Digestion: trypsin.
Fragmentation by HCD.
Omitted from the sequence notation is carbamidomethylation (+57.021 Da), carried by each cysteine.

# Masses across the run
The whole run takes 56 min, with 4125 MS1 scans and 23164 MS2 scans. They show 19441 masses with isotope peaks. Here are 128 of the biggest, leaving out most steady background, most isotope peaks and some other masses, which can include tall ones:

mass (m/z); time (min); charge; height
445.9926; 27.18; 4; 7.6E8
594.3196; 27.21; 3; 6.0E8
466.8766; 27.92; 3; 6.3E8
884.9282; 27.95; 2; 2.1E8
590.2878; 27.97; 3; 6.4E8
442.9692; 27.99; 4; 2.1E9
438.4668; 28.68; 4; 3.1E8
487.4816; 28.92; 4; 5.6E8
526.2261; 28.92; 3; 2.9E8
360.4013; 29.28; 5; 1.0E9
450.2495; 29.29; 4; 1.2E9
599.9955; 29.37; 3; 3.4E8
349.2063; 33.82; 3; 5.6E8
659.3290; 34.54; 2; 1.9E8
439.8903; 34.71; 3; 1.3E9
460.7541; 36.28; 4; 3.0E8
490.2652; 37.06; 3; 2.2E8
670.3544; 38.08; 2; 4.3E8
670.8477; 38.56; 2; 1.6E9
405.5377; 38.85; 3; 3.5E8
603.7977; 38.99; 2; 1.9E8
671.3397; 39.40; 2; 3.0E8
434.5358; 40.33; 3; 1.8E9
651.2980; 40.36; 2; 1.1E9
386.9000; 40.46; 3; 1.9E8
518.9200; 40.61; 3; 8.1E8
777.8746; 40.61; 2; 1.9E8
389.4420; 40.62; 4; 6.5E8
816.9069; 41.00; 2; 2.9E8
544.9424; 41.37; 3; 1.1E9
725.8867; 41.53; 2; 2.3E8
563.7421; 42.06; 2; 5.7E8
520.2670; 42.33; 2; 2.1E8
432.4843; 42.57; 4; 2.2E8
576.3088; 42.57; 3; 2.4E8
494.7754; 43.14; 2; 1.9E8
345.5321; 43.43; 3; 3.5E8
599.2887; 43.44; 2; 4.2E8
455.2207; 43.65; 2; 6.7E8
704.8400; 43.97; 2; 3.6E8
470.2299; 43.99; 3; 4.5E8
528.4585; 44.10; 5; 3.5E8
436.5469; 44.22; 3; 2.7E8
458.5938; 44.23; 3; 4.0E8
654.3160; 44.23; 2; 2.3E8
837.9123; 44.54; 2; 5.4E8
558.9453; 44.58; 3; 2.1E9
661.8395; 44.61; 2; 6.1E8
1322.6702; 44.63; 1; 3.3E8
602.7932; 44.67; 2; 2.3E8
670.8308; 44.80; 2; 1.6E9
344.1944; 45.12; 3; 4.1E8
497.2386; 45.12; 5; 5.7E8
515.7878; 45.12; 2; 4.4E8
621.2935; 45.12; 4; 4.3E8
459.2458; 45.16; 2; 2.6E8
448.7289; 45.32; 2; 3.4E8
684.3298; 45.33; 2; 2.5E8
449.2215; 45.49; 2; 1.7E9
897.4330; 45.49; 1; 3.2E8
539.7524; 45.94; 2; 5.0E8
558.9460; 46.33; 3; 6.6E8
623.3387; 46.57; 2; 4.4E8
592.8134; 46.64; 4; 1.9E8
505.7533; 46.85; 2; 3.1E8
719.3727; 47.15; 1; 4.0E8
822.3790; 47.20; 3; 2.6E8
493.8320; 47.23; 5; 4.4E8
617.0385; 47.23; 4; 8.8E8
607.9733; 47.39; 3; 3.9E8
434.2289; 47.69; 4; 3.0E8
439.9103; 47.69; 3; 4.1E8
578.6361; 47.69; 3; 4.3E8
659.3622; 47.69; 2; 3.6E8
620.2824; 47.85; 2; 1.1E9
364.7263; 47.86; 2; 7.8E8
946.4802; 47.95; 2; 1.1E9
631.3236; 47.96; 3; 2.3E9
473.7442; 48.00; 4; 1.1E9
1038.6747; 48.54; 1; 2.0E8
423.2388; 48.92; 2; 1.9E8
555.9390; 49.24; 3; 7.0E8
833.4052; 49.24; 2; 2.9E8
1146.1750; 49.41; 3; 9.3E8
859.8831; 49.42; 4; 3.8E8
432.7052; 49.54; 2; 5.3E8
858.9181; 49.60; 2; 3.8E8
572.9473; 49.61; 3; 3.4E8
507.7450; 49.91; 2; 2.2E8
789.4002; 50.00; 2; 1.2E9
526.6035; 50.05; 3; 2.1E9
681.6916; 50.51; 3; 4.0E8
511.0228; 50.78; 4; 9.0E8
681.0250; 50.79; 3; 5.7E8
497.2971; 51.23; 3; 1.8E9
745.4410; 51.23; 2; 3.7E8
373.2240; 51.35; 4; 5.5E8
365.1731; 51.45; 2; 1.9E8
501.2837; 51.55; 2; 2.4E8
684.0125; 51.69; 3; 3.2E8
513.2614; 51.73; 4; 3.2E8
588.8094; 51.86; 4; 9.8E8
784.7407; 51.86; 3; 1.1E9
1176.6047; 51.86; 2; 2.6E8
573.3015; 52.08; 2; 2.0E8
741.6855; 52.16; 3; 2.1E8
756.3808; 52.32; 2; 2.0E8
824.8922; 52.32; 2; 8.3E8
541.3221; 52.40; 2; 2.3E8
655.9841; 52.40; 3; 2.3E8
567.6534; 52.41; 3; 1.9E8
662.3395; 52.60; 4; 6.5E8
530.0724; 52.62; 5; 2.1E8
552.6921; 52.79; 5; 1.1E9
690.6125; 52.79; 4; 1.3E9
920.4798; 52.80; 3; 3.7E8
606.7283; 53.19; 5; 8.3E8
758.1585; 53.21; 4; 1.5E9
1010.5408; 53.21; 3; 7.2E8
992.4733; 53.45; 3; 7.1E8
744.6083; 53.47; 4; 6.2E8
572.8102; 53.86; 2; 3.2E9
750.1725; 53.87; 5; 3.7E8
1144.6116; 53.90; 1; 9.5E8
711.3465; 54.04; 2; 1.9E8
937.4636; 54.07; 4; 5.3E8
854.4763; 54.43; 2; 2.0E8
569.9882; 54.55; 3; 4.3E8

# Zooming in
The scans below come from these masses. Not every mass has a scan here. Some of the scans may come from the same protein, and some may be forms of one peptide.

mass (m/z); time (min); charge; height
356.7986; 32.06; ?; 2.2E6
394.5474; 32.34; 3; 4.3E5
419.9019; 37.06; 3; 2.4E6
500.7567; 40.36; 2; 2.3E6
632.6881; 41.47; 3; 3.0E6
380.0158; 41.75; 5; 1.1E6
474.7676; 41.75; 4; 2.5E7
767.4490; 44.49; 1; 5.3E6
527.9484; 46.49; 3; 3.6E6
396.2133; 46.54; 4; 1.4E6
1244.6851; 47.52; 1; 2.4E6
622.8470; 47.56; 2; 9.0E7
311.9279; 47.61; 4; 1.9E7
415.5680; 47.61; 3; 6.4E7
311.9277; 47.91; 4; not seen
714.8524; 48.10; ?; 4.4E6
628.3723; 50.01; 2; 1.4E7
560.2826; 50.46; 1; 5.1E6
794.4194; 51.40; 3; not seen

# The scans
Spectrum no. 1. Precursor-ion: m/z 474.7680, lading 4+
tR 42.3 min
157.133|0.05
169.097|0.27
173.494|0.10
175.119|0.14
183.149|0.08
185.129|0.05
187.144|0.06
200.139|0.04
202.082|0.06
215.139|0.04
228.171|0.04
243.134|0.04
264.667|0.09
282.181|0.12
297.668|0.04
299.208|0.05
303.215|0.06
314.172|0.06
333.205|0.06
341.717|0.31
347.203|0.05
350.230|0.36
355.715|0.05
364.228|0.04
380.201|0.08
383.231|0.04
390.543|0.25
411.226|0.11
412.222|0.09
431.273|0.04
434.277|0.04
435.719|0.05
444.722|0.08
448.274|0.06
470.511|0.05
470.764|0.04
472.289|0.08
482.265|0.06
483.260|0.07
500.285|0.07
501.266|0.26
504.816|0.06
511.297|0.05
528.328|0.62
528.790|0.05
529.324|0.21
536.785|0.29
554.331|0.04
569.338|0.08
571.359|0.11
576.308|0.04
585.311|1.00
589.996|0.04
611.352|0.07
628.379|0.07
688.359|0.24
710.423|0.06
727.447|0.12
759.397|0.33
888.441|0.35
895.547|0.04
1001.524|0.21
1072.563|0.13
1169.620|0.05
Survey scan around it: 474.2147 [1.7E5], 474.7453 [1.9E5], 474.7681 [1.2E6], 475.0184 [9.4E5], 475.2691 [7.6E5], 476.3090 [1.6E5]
Putative peptide: KVAKSNVPALEACPQKR
Est. probability: 99%
Peak identities: y10^2+ 585.311; y4 528.328; y7 888.441; y6 759.397; y9^2+ 536.785; int. PA 169.097; y8^2+ 501.266; y10^3+ 390.543; y5 688.359; y8 1001.524; y1 175.119; y9 1072.563; b7 727.447; b3-17 282.181; int. PALE 411.226; y4^2+ 264.667; b11^2+ 569.338; y6^2+ 380.201; y7^2+ 444.722; b6-17 611.352; b6 628.379; b9^2+ 448.274; b10^2+ 504.816; int. SN 202.082; b7-17 710.423; int. PALEA 482.265; int. ALE 314.172; y2 303.215; b3 299.208; int. AL-28 157.133; y10 1169.620; y4-17 511.297; b7-17^2+ 355.715; y7-18^2+ 435.719; int. AL 185.129; p-17^4+ 470.511; int. LE 243.134; int. AK 200.139; b2 228.171; y16^3+ 589.996; int. LE-28 215.139; p-17^4+ M+1 470.764; b9 895.547; b7^2+ 364.228; y10-18^2+ 576.308; y3 431.273

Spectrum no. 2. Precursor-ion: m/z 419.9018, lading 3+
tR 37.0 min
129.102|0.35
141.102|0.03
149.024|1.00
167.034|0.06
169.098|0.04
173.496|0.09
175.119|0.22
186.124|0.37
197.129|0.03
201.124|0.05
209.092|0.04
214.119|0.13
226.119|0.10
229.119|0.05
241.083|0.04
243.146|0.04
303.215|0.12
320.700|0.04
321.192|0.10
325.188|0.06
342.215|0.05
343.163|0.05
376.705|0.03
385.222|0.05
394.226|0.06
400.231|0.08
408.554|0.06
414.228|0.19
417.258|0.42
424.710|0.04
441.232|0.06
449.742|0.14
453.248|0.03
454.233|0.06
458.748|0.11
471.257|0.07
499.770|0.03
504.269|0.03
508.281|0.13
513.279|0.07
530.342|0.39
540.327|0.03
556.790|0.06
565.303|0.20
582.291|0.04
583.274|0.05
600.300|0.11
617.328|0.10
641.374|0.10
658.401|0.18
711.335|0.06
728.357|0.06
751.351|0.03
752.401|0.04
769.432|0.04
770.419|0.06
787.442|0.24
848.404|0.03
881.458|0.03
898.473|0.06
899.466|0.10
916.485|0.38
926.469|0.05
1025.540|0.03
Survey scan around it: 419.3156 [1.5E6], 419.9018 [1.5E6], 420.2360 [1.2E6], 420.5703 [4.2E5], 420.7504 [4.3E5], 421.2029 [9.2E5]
Putative peptide: KNVEEQLNKR
Est. probability: 99%
Peak identities: y3 417.258; y4 530.342; y7 916.485; int. NV-28 186.124; y6 787.442; y1 175.119; y9^2+ 565.303; p-17^3+ 414.228; y5 658.401; y7-18^2+ 449.742; int. NV 214.119; y8^2+ 508.281; y2 303.215; b5 600.300; y7^2+ 458.748; y5-17^2+ 321.192; b2-17 226.119; y5-17 641.374; y7-17 899.466; y3-17 400.231; b4 471.257; y6-17 770.419; b6-17 711.335; b3-17 325.188; y9-17^2+ 556.790; b4-17 454.233; y7-18 898.473; b6 728.357; y6^2+ 394.226; int. NVE 343.163; b5-17 583.274; b3 342.215; y6-18^2+ 385.222; int. VE-28 201.124; int. VE 229.119; y6-18 769.432; b5-18 582.291; b2 243.146; b4-18 453.248; y8-17^2+ 499.770

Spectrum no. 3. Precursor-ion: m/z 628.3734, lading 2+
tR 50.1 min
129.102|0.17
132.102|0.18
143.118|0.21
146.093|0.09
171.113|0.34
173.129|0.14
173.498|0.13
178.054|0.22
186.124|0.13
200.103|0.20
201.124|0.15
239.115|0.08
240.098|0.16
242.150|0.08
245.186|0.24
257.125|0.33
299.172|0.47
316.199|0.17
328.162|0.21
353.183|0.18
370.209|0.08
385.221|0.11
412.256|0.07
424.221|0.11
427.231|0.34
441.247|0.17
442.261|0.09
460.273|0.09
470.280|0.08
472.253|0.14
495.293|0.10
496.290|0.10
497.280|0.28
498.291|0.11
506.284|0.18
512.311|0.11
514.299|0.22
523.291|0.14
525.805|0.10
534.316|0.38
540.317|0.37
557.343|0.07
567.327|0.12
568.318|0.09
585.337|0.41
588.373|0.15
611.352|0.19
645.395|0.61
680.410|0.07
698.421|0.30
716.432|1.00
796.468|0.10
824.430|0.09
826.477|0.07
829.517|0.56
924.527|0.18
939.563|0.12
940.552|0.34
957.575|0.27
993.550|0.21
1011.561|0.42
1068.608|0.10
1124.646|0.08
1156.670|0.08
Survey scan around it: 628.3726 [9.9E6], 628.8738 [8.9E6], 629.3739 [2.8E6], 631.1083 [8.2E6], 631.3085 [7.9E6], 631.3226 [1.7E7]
Putative peptide: VAQQLAGKQSLL
Est. probability: 99%
Peak identities: y7 716.432; y6 645.395; y8 829.517; b3 299.172; b10 1011.561; y10-18^2+ 534.316; b5 540.317; b4 427.231; y9-17 940.552; b2 171.113; int. QQ 257.125; y7-18 698.421; b10-18^2+ 497.280; y9 957.575; y2 245.186; int. AQQ 328.162; b10-18 993.550; a2 143.118; int. AQ 200.103; b6 611.352; y1 132.102; b10^2+ 506.284; b9 924.527; int. AQQL 441.247; y5 588.373; int. SL 201.124; b5-17 523.291; int. SL-28 173.129; int. GK 186.124; y9-18 939.563; int. AGKQ 385.221; y10-17 1068.608; b8 796.468; y4 460.273; int. QL 242.150; int. QQL 370.209; y11 1156.670; b11 1124.646

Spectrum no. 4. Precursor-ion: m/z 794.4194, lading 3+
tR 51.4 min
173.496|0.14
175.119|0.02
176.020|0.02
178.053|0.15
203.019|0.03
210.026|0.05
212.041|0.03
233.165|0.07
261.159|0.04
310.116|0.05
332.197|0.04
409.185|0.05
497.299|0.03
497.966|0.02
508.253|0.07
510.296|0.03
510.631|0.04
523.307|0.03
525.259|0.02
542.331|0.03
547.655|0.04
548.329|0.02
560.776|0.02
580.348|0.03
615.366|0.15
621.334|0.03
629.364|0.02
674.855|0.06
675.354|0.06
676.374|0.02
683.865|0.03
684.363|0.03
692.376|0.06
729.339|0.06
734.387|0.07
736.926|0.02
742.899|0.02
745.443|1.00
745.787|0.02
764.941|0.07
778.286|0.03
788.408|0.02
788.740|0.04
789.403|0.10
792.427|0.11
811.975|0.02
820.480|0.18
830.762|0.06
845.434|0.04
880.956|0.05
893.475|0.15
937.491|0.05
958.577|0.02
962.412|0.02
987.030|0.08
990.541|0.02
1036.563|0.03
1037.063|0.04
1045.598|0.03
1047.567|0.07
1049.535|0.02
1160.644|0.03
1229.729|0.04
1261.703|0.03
Putative peptide: N(deam)GHVVIAGDGQATLGNTVMKGNVK
Est. probability: 90%
Peak identities: y20^2+ 987.030; y10 1047.567; b5 508.253; b7-17 675.354; b7 692.376; b4 409.185; b3 310.116; y19^2+ 937.491; y18^2+ 880.956; p-17^3+ 788.740; y21^2+ M+1 1037.063; y17^2+ 845.434; y12 1261.703; y11 1160.644; y21^2+ 1036.563; b6 621.334; b12^2+ 560.776; p-18^3+ 788.408; b11^2+ 525.259; y6 676.374; y9 990.541

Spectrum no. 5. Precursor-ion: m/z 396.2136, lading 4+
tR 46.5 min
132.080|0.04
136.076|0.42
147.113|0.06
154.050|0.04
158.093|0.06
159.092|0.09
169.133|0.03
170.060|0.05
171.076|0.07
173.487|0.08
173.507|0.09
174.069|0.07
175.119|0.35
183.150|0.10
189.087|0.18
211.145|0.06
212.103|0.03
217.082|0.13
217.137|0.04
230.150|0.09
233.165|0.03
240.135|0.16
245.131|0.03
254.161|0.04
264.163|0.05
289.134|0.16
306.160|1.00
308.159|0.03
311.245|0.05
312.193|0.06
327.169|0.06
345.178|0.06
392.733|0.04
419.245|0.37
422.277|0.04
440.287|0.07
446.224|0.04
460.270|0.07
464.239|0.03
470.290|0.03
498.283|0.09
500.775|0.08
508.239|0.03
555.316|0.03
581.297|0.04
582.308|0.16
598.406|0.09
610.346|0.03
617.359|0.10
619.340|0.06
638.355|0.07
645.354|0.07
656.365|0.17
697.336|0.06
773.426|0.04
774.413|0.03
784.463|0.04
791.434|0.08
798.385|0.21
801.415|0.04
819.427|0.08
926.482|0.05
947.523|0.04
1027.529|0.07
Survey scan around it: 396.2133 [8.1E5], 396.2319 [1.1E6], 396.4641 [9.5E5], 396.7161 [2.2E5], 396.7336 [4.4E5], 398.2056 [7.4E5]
Putative peptide: SEKPLTKTDYLMR
Est. probability: 99%
Peak identities: y2 306.160; Imm-Y 136.076; y3 419.245; y1 175.119; y6 798.385; a2 189.087; b6 656.365; y2-17 289.134; y4 582.308; b2 217.082; int. PL-28 183.150; int. TK 230.150; b9^2+ 500.775; int. KPLT 440.287; y8 1027.529; b6-18 638.355; y1-17 158.093; int. PL 211.145; y5 697.336; int. PLT 312.193; b3-18 327.169; b3 345.178; y10^2+ 619.340; y7 926.482; b7 784.463; int. TKTD 446.224; b7^2+ 392.733; int. LM-28 217.137; int. KTDY 508.239; b5 555.316; int. LM 245.131

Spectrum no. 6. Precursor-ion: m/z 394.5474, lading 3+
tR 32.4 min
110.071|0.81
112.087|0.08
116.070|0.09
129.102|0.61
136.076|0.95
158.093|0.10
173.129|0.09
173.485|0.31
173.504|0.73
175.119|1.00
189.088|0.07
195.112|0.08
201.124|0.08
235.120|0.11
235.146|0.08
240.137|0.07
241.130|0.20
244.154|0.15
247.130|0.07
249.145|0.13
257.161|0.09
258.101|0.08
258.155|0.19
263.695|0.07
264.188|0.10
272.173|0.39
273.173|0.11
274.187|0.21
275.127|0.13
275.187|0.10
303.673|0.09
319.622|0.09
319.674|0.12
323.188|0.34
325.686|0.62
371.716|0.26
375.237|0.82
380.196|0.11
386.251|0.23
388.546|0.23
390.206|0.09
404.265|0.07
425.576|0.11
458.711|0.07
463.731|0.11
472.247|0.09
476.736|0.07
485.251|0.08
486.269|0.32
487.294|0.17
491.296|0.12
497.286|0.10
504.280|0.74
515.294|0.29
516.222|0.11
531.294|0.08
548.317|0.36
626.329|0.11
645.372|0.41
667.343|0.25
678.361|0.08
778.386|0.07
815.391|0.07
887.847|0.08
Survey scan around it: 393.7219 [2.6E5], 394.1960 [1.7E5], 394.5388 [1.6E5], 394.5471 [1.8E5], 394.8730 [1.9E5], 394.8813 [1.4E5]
Putative peptide: TRKEYETVR
Est. probability: 99%
Peak identities: y1 175.119; Imm-Y 136.076; y3 375.237; y4 504.280; y4-18 486.269; b4 515.294; y5 667.343; b3 386.251; p-18^3+ 388.546; y2 274.187; b2-17 241.130; b2 258.155; b4-18^2+ 249.145; y1-17 158.093; b4-18 497.286; y2-17 257.161; int. TV-28 173.129; b5 678.361; int. TV 201.124; Imm-R-17 112.087; y6-18 778.386

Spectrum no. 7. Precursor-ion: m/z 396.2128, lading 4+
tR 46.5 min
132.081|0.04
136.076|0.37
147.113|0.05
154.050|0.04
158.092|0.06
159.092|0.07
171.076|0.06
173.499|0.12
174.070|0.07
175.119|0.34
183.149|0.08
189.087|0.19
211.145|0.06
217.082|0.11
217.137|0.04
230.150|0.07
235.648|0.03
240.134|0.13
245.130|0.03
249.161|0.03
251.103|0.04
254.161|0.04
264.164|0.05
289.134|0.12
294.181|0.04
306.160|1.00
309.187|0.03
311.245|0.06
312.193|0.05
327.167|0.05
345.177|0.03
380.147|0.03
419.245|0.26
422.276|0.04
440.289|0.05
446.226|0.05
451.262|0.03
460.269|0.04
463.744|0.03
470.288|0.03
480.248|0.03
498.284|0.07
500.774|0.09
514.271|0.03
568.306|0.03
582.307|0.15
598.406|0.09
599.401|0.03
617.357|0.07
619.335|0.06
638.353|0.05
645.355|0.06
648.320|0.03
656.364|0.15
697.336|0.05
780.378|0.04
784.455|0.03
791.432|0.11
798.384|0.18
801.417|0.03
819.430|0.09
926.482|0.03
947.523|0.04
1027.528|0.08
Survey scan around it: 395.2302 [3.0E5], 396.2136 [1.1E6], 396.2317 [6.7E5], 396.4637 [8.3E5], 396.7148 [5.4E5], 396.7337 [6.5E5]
Same precursor as scan 5 and at about the same time. Recurring here: that scan's y2, y3, y4, y5, y6, y7, y8 and y10^2+.
Putative peptide: SEKPLTKTDYLMR
Est. probability: 99%
Peak identities: y2 306.160; Imm-Y 136.076; y1 175.119; y3 419.245; a2 189.087; y6 798.384; b6 656.364; y4 582.307; y2-17 289.134; b2 217.082; b9^2+ 500.774; int. PL-28 183.149; y8 1027.528; int. TK 230.150; int. PL 211.145; y1-17 158.092; y10^2+ 619.335; int. KPLT 440.289; int. TKTD 446.226; int. PLT 312.193; b6-18 638.353; y5 697.336; b3-18 327.167; int. LM-28 217.137; y6-18 780.378; int. PLT-18 294.181; y7^2+ 463.744; b7 784.455; y8^2+ 514.271; y7 926.482; b3 345.177; int. TDY 380.147; int. LM 245.130

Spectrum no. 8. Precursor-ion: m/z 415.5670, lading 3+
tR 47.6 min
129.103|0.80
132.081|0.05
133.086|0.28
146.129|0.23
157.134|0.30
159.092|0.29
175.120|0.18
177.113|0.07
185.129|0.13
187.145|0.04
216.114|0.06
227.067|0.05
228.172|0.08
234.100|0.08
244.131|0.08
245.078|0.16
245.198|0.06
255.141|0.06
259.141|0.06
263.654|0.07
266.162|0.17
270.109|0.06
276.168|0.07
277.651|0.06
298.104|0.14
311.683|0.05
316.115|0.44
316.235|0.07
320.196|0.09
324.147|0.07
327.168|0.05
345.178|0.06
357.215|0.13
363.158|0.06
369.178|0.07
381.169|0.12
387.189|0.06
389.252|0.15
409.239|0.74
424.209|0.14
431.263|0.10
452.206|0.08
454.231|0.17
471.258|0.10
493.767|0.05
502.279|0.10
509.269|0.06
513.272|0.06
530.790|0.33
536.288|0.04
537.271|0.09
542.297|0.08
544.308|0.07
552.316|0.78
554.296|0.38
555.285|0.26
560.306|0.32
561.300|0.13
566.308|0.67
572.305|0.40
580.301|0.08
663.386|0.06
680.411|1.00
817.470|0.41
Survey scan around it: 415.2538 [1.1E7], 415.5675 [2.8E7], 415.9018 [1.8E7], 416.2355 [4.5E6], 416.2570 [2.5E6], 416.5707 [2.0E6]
Putative peptide: LAGWHKYLTR
Est. probability: 99%
Peak identities: y5 680.411; y4 552.316; y6^2+ 409.239; y9^2+ 566.308; y6 817.470; y8^2+ 530.790; a2 157.134; Imm-W 159.092; y1 175.120; int. HK 266.162; y3 389.252; b2 185.129; int. GWH 381.169; y7^2+ 502.279; int. AGWH 452.206; y2 276.168; int. WH 324.147; y5-17 663.386; y2-17 259.141; y7-17^2+ 493.767

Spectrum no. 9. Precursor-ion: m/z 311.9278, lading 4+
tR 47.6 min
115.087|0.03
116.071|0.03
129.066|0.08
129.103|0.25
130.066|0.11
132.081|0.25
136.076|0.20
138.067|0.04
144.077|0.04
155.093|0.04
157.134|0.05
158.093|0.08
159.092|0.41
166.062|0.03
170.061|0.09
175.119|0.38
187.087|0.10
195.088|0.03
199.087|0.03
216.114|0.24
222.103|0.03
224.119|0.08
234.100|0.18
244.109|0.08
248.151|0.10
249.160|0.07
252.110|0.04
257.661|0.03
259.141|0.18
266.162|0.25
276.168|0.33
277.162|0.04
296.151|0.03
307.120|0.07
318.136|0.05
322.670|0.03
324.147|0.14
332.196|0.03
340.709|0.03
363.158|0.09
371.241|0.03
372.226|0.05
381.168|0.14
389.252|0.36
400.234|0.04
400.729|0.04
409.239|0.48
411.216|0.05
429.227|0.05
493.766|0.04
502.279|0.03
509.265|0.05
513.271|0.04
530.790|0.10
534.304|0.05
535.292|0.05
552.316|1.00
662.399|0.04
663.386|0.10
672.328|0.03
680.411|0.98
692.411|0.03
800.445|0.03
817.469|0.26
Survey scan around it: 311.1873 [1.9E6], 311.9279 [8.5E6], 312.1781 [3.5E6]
Same neutral mass as scan 8, in a different charge state and at about the same time. Recurring here: scan 8's y2, y3, y4, y5, y6, y6^2+, y7^2+ and y8^2+.
Putative peptide: LAGWHKYLTR
Est. probability: 99%
Peak identities: y4 552.316; y5 680.411; y6^2+ 409.239; Imm-W 159.092; y1 175.119; y3 389.252; y2 276.168; y6 817.469; int. HK 266.162; int. GW-28 216.114; Imm-Y 136.076; y2-17 259.141; int. WH 324.147; int. GWH 381.168; y5-17 663.386; y8^2+ 530.790; int. AG 129.066; y1-17 158.093; int. GW 244.109; y4-17 535.292; int. GWHK 509.265; y3-17 372.226; a2 157.134; y4-18 534.304; int. HKY 429.227; y6-17^2+ 400.729; y7-17^2+ 493.766; y5-18 662.399; y6-18^2+ 400.234; y6-17 800.445; int. WH-28 296.151; y5-17^2+ 332.196; y5^2+ 340.709; y7^2+ 502.279; y3-18 371.241

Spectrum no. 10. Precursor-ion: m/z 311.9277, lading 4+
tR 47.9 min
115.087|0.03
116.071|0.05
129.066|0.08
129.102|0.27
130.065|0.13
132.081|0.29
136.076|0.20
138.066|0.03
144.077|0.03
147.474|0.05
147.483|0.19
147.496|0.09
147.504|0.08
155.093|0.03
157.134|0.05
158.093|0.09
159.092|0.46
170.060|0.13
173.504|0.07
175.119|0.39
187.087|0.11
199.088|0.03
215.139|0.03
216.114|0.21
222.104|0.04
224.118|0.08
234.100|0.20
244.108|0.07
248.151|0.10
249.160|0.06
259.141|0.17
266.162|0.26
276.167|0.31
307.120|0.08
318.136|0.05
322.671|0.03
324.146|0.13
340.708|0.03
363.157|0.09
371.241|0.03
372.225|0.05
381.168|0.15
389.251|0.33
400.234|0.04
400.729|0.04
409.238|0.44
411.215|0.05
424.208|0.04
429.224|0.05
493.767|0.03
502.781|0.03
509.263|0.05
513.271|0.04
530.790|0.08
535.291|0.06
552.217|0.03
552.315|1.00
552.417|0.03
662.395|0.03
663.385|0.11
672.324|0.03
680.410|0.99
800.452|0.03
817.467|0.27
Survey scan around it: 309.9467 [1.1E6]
The same precursor as scan 9 and at about the same time. The peaks in common include that scan's y2, y3, y4, y5, y5^2+, y6, y6^2+ and y8^2+.
Putative peptide: LAGWHKYLTR
Est. probability: 99%
Peak identities: y4 552.315; y5 680.410; Imm-W 159.092; y6^2+ 409.238; y1 175.119; y3 389.251; y2 276.167; y6 817.467; int. HK 266.162; int. GW-28 216.114; Imm-Y 136.076; y2-17 259.141; int. GWH 381.168; int. WH 324.146; y5-17 663.385; y1-17 158.093; y8^2+ 530.790; int. AG 129.066; int. GW 244.108; y4-17 535.291; int. GWHK 509.263; a2 157.134; y3-17 372.225; int. HKY 429.224; y6-18^2+ 400.234; y6-17^2+ 400.729; y5-18 662.395; int. LT 215.139; y5^2+ 340.708; y3-18 371.241; y7-17^2+ 493.767

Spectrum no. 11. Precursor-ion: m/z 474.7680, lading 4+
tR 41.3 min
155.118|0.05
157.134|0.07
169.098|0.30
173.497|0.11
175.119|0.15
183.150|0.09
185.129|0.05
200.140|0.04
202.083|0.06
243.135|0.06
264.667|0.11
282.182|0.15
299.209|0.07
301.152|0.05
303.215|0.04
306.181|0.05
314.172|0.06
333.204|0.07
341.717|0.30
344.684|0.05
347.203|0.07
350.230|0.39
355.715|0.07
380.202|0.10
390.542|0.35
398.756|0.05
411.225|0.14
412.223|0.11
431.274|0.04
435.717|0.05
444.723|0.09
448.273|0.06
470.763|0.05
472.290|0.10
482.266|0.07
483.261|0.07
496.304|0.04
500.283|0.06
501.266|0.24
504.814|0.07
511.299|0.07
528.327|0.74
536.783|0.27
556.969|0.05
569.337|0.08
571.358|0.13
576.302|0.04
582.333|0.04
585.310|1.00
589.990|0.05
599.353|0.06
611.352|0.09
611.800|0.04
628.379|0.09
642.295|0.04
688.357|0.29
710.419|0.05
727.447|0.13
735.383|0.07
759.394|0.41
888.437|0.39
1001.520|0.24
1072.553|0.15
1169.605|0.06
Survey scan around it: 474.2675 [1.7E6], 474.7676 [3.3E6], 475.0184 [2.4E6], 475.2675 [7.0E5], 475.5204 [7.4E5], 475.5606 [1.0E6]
The same precursor as scan 1. The peaks in common include scan 1's y8, y8^2+, y9, y9^2+, y10, y10^2+, y10^3+ and y16^3+.
Putative peptide: KVAKSNVPALEACPQKR
Est. probability: 99%
Peak identities: y10^2+ 585.310; y4 528.327; y6 759.394; y7 888.437; y10^3+ 390.542; int. PA 169.098; y5 688.357; y9^2+ 536.783; y8^2+ 501.266; y8 1001.520; b3-17 282.182; y9 1072.553; y1 175.119; int. PALE 411.225; b7 727.447; y4^2+ 264.667; y6^2+ 380.202; b6 628.379; b6-17 611.352; y7^2+ 444.723; b11^2+ 569.337; b7-17^2+ 355.715; b10^2+ 504.814; int. AL-28 157.134; b3 299.209; y4-17 511.299; int. PALEA 482.266; y13^2+ 735.383; int. ALE 314.172; b9^2+ 448.273; int. LE 243.135; y10 1169.605; int. SN 202.083; y7-18^2+ 435.717; int. SNV 301.152; b7-17 710.419; y16^3+ 589.990; y5^2+ 344.684; b6-17^2+ 306.181; int. AL 185.129; y15^3+ 556.969; int. AK 200.140; y2 303.215; y10-18^2+ 576.302; y3 431.274; int. PALEAC 642.295; b10-17^2+ 496.304

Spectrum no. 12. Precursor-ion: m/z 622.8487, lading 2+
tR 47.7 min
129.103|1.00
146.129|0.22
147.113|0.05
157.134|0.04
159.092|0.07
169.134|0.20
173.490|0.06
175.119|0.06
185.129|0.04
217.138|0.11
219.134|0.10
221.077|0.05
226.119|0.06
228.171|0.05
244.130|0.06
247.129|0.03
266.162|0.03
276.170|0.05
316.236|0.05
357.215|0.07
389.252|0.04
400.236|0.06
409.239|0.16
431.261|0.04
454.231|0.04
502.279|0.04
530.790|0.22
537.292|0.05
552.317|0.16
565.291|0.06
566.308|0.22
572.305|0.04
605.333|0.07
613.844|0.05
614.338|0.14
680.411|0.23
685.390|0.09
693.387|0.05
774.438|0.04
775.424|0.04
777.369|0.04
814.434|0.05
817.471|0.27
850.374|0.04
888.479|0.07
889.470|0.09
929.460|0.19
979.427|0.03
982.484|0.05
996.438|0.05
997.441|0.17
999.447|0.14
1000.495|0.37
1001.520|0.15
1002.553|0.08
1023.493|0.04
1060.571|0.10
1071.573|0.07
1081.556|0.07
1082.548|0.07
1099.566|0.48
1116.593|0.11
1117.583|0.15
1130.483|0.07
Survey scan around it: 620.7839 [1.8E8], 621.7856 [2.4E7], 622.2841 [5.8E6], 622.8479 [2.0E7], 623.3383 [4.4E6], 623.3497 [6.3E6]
Same neutral mass as scan 9, at another charge and at about the same time. The peaks in common include scan 9's y2, y3, y4, y5, y6, y6^2+, y7^2+ and y8^2+.
Putative peptide: LAGWHKYLTR
Est. probability: 99%
Peak identities: y6 817.471; y5 680.411; y9^2+ 566.308; y8^2+ 530.790; y4 552.317; y6^2+ 409.239; p-17^2+ 614.338; y8 1060.571; Imm-W 159.092; y1 175.119; b5 565.291; y6-18^2+ 400.236; a5 537.292; p-18^2+ 613.844; y2 276.170; b6 693.387; a2 157.134; b2 185.129; y3 389.252; y7^2+ 502.279

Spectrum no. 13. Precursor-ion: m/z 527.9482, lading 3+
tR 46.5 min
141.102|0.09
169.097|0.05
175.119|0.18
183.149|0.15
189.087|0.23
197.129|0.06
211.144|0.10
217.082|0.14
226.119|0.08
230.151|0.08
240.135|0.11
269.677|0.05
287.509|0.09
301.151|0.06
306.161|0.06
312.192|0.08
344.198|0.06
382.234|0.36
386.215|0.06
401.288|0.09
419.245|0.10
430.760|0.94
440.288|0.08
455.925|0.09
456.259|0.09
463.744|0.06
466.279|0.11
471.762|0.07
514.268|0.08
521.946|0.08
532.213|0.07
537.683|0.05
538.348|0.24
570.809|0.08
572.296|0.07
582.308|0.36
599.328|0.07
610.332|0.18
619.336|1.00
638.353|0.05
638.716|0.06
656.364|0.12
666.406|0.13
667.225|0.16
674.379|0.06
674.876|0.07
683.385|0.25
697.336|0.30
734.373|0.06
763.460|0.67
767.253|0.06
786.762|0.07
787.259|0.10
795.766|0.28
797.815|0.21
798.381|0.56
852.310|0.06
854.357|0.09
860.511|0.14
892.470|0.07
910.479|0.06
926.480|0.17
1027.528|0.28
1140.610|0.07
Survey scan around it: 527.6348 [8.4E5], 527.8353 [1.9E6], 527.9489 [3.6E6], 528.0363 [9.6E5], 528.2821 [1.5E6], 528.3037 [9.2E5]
Same neutral mass as scan 7, at another charge and at about the same time. Recurring here: scan 7's y4, y5, y6, y7, y7^2+, y8, y8^2+ and y10^2+.
Putative peptide: SEKPLTKTDYLMR
Est. probability: 99%
Peak identities: y10^2+ 619.336; y6 798.381; y4 582.308; y5 697.336; y8 1027.528; y11^2+ 683.385; a2 189.087; y10-18^2+ 610.332; y1 175.119; y7 926.480; int. PL-28 183.149; b2 217.082; b6 656.364; int. PL 211.144; y3 419.245; y11^3+ M+1 456.259; y11^3+ 455.925; y8^2+ 514.268; y9^2+ 570.809; int. KPLT 440.288; int. TK 230.151; p-18^3+ 521.946; int. PLT 312.192; y9 1140.610; y11-17^2+ 674.876; y2 306.161; y11-18^2+ 674.379; y7^2+ 463.744; b6-18 638.353

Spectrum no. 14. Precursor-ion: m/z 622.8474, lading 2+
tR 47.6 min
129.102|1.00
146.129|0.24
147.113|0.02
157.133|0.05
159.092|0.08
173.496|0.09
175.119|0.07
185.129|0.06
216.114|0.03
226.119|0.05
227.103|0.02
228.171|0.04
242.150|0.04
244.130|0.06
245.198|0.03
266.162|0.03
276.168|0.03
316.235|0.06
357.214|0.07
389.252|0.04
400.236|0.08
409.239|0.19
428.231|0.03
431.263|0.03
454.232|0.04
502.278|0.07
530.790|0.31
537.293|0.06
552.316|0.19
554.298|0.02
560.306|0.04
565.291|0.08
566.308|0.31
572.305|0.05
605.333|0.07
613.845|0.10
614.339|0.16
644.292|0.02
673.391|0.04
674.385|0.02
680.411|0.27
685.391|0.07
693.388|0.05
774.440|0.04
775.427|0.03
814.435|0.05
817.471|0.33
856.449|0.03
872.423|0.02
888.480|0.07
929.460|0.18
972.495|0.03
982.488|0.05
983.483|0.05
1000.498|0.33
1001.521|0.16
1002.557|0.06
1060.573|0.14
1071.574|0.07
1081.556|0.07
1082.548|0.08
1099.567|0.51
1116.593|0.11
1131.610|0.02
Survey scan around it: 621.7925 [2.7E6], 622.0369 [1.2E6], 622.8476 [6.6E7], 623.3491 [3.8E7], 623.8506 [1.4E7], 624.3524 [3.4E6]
The same neutral mass as scan 8, in a different charge state and at about the same time. The peaks in common include scan 8's y3, y4, y5, y6, y6^2+, y7^2+, y8^2+ and y9^2+.
Putative peptide: LAGWHKYLTR
Est. probability: 99%
Peak identities: y6 817.471; y8^2+ 530.790; y9^2+ 566.308; y5 680.411; y4 552.316; y6^2+ 409.239; p-17^2+ 614.339; y8 1060.573; p-18^2+ 613.845; Imm-W 159.092; b5 565.291; y6-18^2+ 400.236; y7^2+ 502.278; y1 175.119; a5 537.293; b2 185.129; b6 693.388; a2 157.133; y3 389.252; b3 242.150; y2 276.168; b7 856.449; b4 428.231; y9 1131.610

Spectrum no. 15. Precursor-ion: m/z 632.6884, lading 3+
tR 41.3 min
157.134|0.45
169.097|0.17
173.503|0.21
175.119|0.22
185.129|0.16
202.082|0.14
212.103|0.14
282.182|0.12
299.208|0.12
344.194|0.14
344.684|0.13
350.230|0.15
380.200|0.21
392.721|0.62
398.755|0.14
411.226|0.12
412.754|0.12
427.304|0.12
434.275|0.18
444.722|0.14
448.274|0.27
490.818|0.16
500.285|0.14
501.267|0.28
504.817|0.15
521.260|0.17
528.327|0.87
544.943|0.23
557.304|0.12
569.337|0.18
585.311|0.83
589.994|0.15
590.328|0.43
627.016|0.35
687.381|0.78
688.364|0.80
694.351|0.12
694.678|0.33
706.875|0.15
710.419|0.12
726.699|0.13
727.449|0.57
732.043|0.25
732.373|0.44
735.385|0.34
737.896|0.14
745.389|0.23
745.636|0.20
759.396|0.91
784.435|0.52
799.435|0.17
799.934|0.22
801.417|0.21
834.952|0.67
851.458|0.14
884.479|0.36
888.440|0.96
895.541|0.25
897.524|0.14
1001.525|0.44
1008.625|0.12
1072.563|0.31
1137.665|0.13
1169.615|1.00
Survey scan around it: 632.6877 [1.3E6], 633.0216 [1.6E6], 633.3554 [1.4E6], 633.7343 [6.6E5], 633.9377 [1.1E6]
Same neutral mass as scan 1, at another charge. Shared peaks include scan 1's y7, y7^2+, y8, y8^2+, y9, y10, y10^2+ and y16^3+.
Putative peptide: KVAKSNVPALEACPQKR
Est. probability: 99%
Peak identities: y10 1169.615; y7 888.440; y6 759.396; y4 528.327; y10^2+ 585.311; y5 688.364; y15^2+ 834.952; b7 727.449; int. AL-28 157.134; y8 1001.525; y16^2+ 884.479; p-17^3+ 627.016; y13^2+ 735.385; y9 1072.563; y8^2+ 501.267; b9^2+ 448.274; b9 895.541; y14^2+ M+1 799.934; y1 175.119; y6^2+ 380.200; b11^2+ 569.337; y14^2+ 799.435; int. PA 169.097; int. AL 185.129; b10^2+ 504.817; y16^3+ 589.994; int. SN 202.082; y7^2+ 444.722; y5^2+ 344.684; b11 1137.665; b7-17 710.419; b10 1008.625; b3 299.208; b8^2+ 412.754; b4 427.304; int. PALE 411.226; b3-17 282.182

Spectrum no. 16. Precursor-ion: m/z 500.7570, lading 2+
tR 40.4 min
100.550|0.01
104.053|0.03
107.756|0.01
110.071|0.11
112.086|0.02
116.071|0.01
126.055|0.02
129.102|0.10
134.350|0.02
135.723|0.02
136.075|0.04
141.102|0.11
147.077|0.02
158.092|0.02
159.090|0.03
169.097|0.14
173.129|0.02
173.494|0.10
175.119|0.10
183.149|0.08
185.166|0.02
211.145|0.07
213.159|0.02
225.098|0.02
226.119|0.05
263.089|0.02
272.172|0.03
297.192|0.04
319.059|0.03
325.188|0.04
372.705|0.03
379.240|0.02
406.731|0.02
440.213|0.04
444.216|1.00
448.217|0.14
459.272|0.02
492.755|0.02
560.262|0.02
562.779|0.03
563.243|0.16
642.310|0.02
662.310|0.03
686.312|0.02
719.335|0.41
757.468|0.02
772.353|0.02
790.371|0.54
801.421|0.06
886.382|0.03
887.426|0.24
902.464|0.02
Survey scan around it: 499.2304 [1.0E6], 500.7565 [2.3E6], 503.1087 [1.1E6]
Putative peptide: IPAGVDTGDR
Est. probability: 98%
Peak identities: y9^2+ 444.216; y8 790.371; y7 719.335; y9 887.426; y5 563.243; int. PA 169.097; y4 448.217; int. PA-28 141.102; y1 175.119; a2 183.149; b2 211.145; int. PAG 226.119; int. PAGVD 440.213; int. PAGV 325.188; y6 662.310; y1-17 158.092; y8-18 772.353; Imm-R-17 112.086

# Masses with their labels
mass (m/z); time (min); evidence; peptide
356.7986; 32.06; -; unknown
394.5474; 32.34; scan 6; TRKEYETVR
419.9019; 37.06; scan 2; KNVEEQLNKR
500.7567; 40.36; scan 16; IPAGVDTGDR
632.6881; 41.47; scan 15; KVAKSNVPALEACPQKR
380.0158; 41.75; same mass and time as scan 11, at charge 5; KVAKSNVPALEACPQKR
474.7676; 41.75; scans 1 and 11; KVAKSNVPALEACPQKR
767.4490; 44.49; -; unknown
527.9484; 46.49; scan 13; SEKPLTKTDYLMR
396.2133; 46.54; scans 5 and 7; SEKPLTKTDYLMR
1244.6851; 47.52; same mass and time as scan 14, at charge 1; LAGWHKYLTR
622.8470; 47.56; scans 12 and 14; LAGWHKYLTR
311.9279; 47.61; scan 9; LAGWHKYLTR
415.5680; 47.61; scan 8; LAGWHKYLTR
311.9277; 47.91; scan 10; LAGWHKYLTR
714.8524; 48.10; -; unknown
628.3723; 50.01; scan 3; VAQQLAGKQSLL
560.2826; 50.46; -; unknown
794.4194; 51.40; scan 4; N(deam)GHVVIAGDGQATLGNTVMKGNVK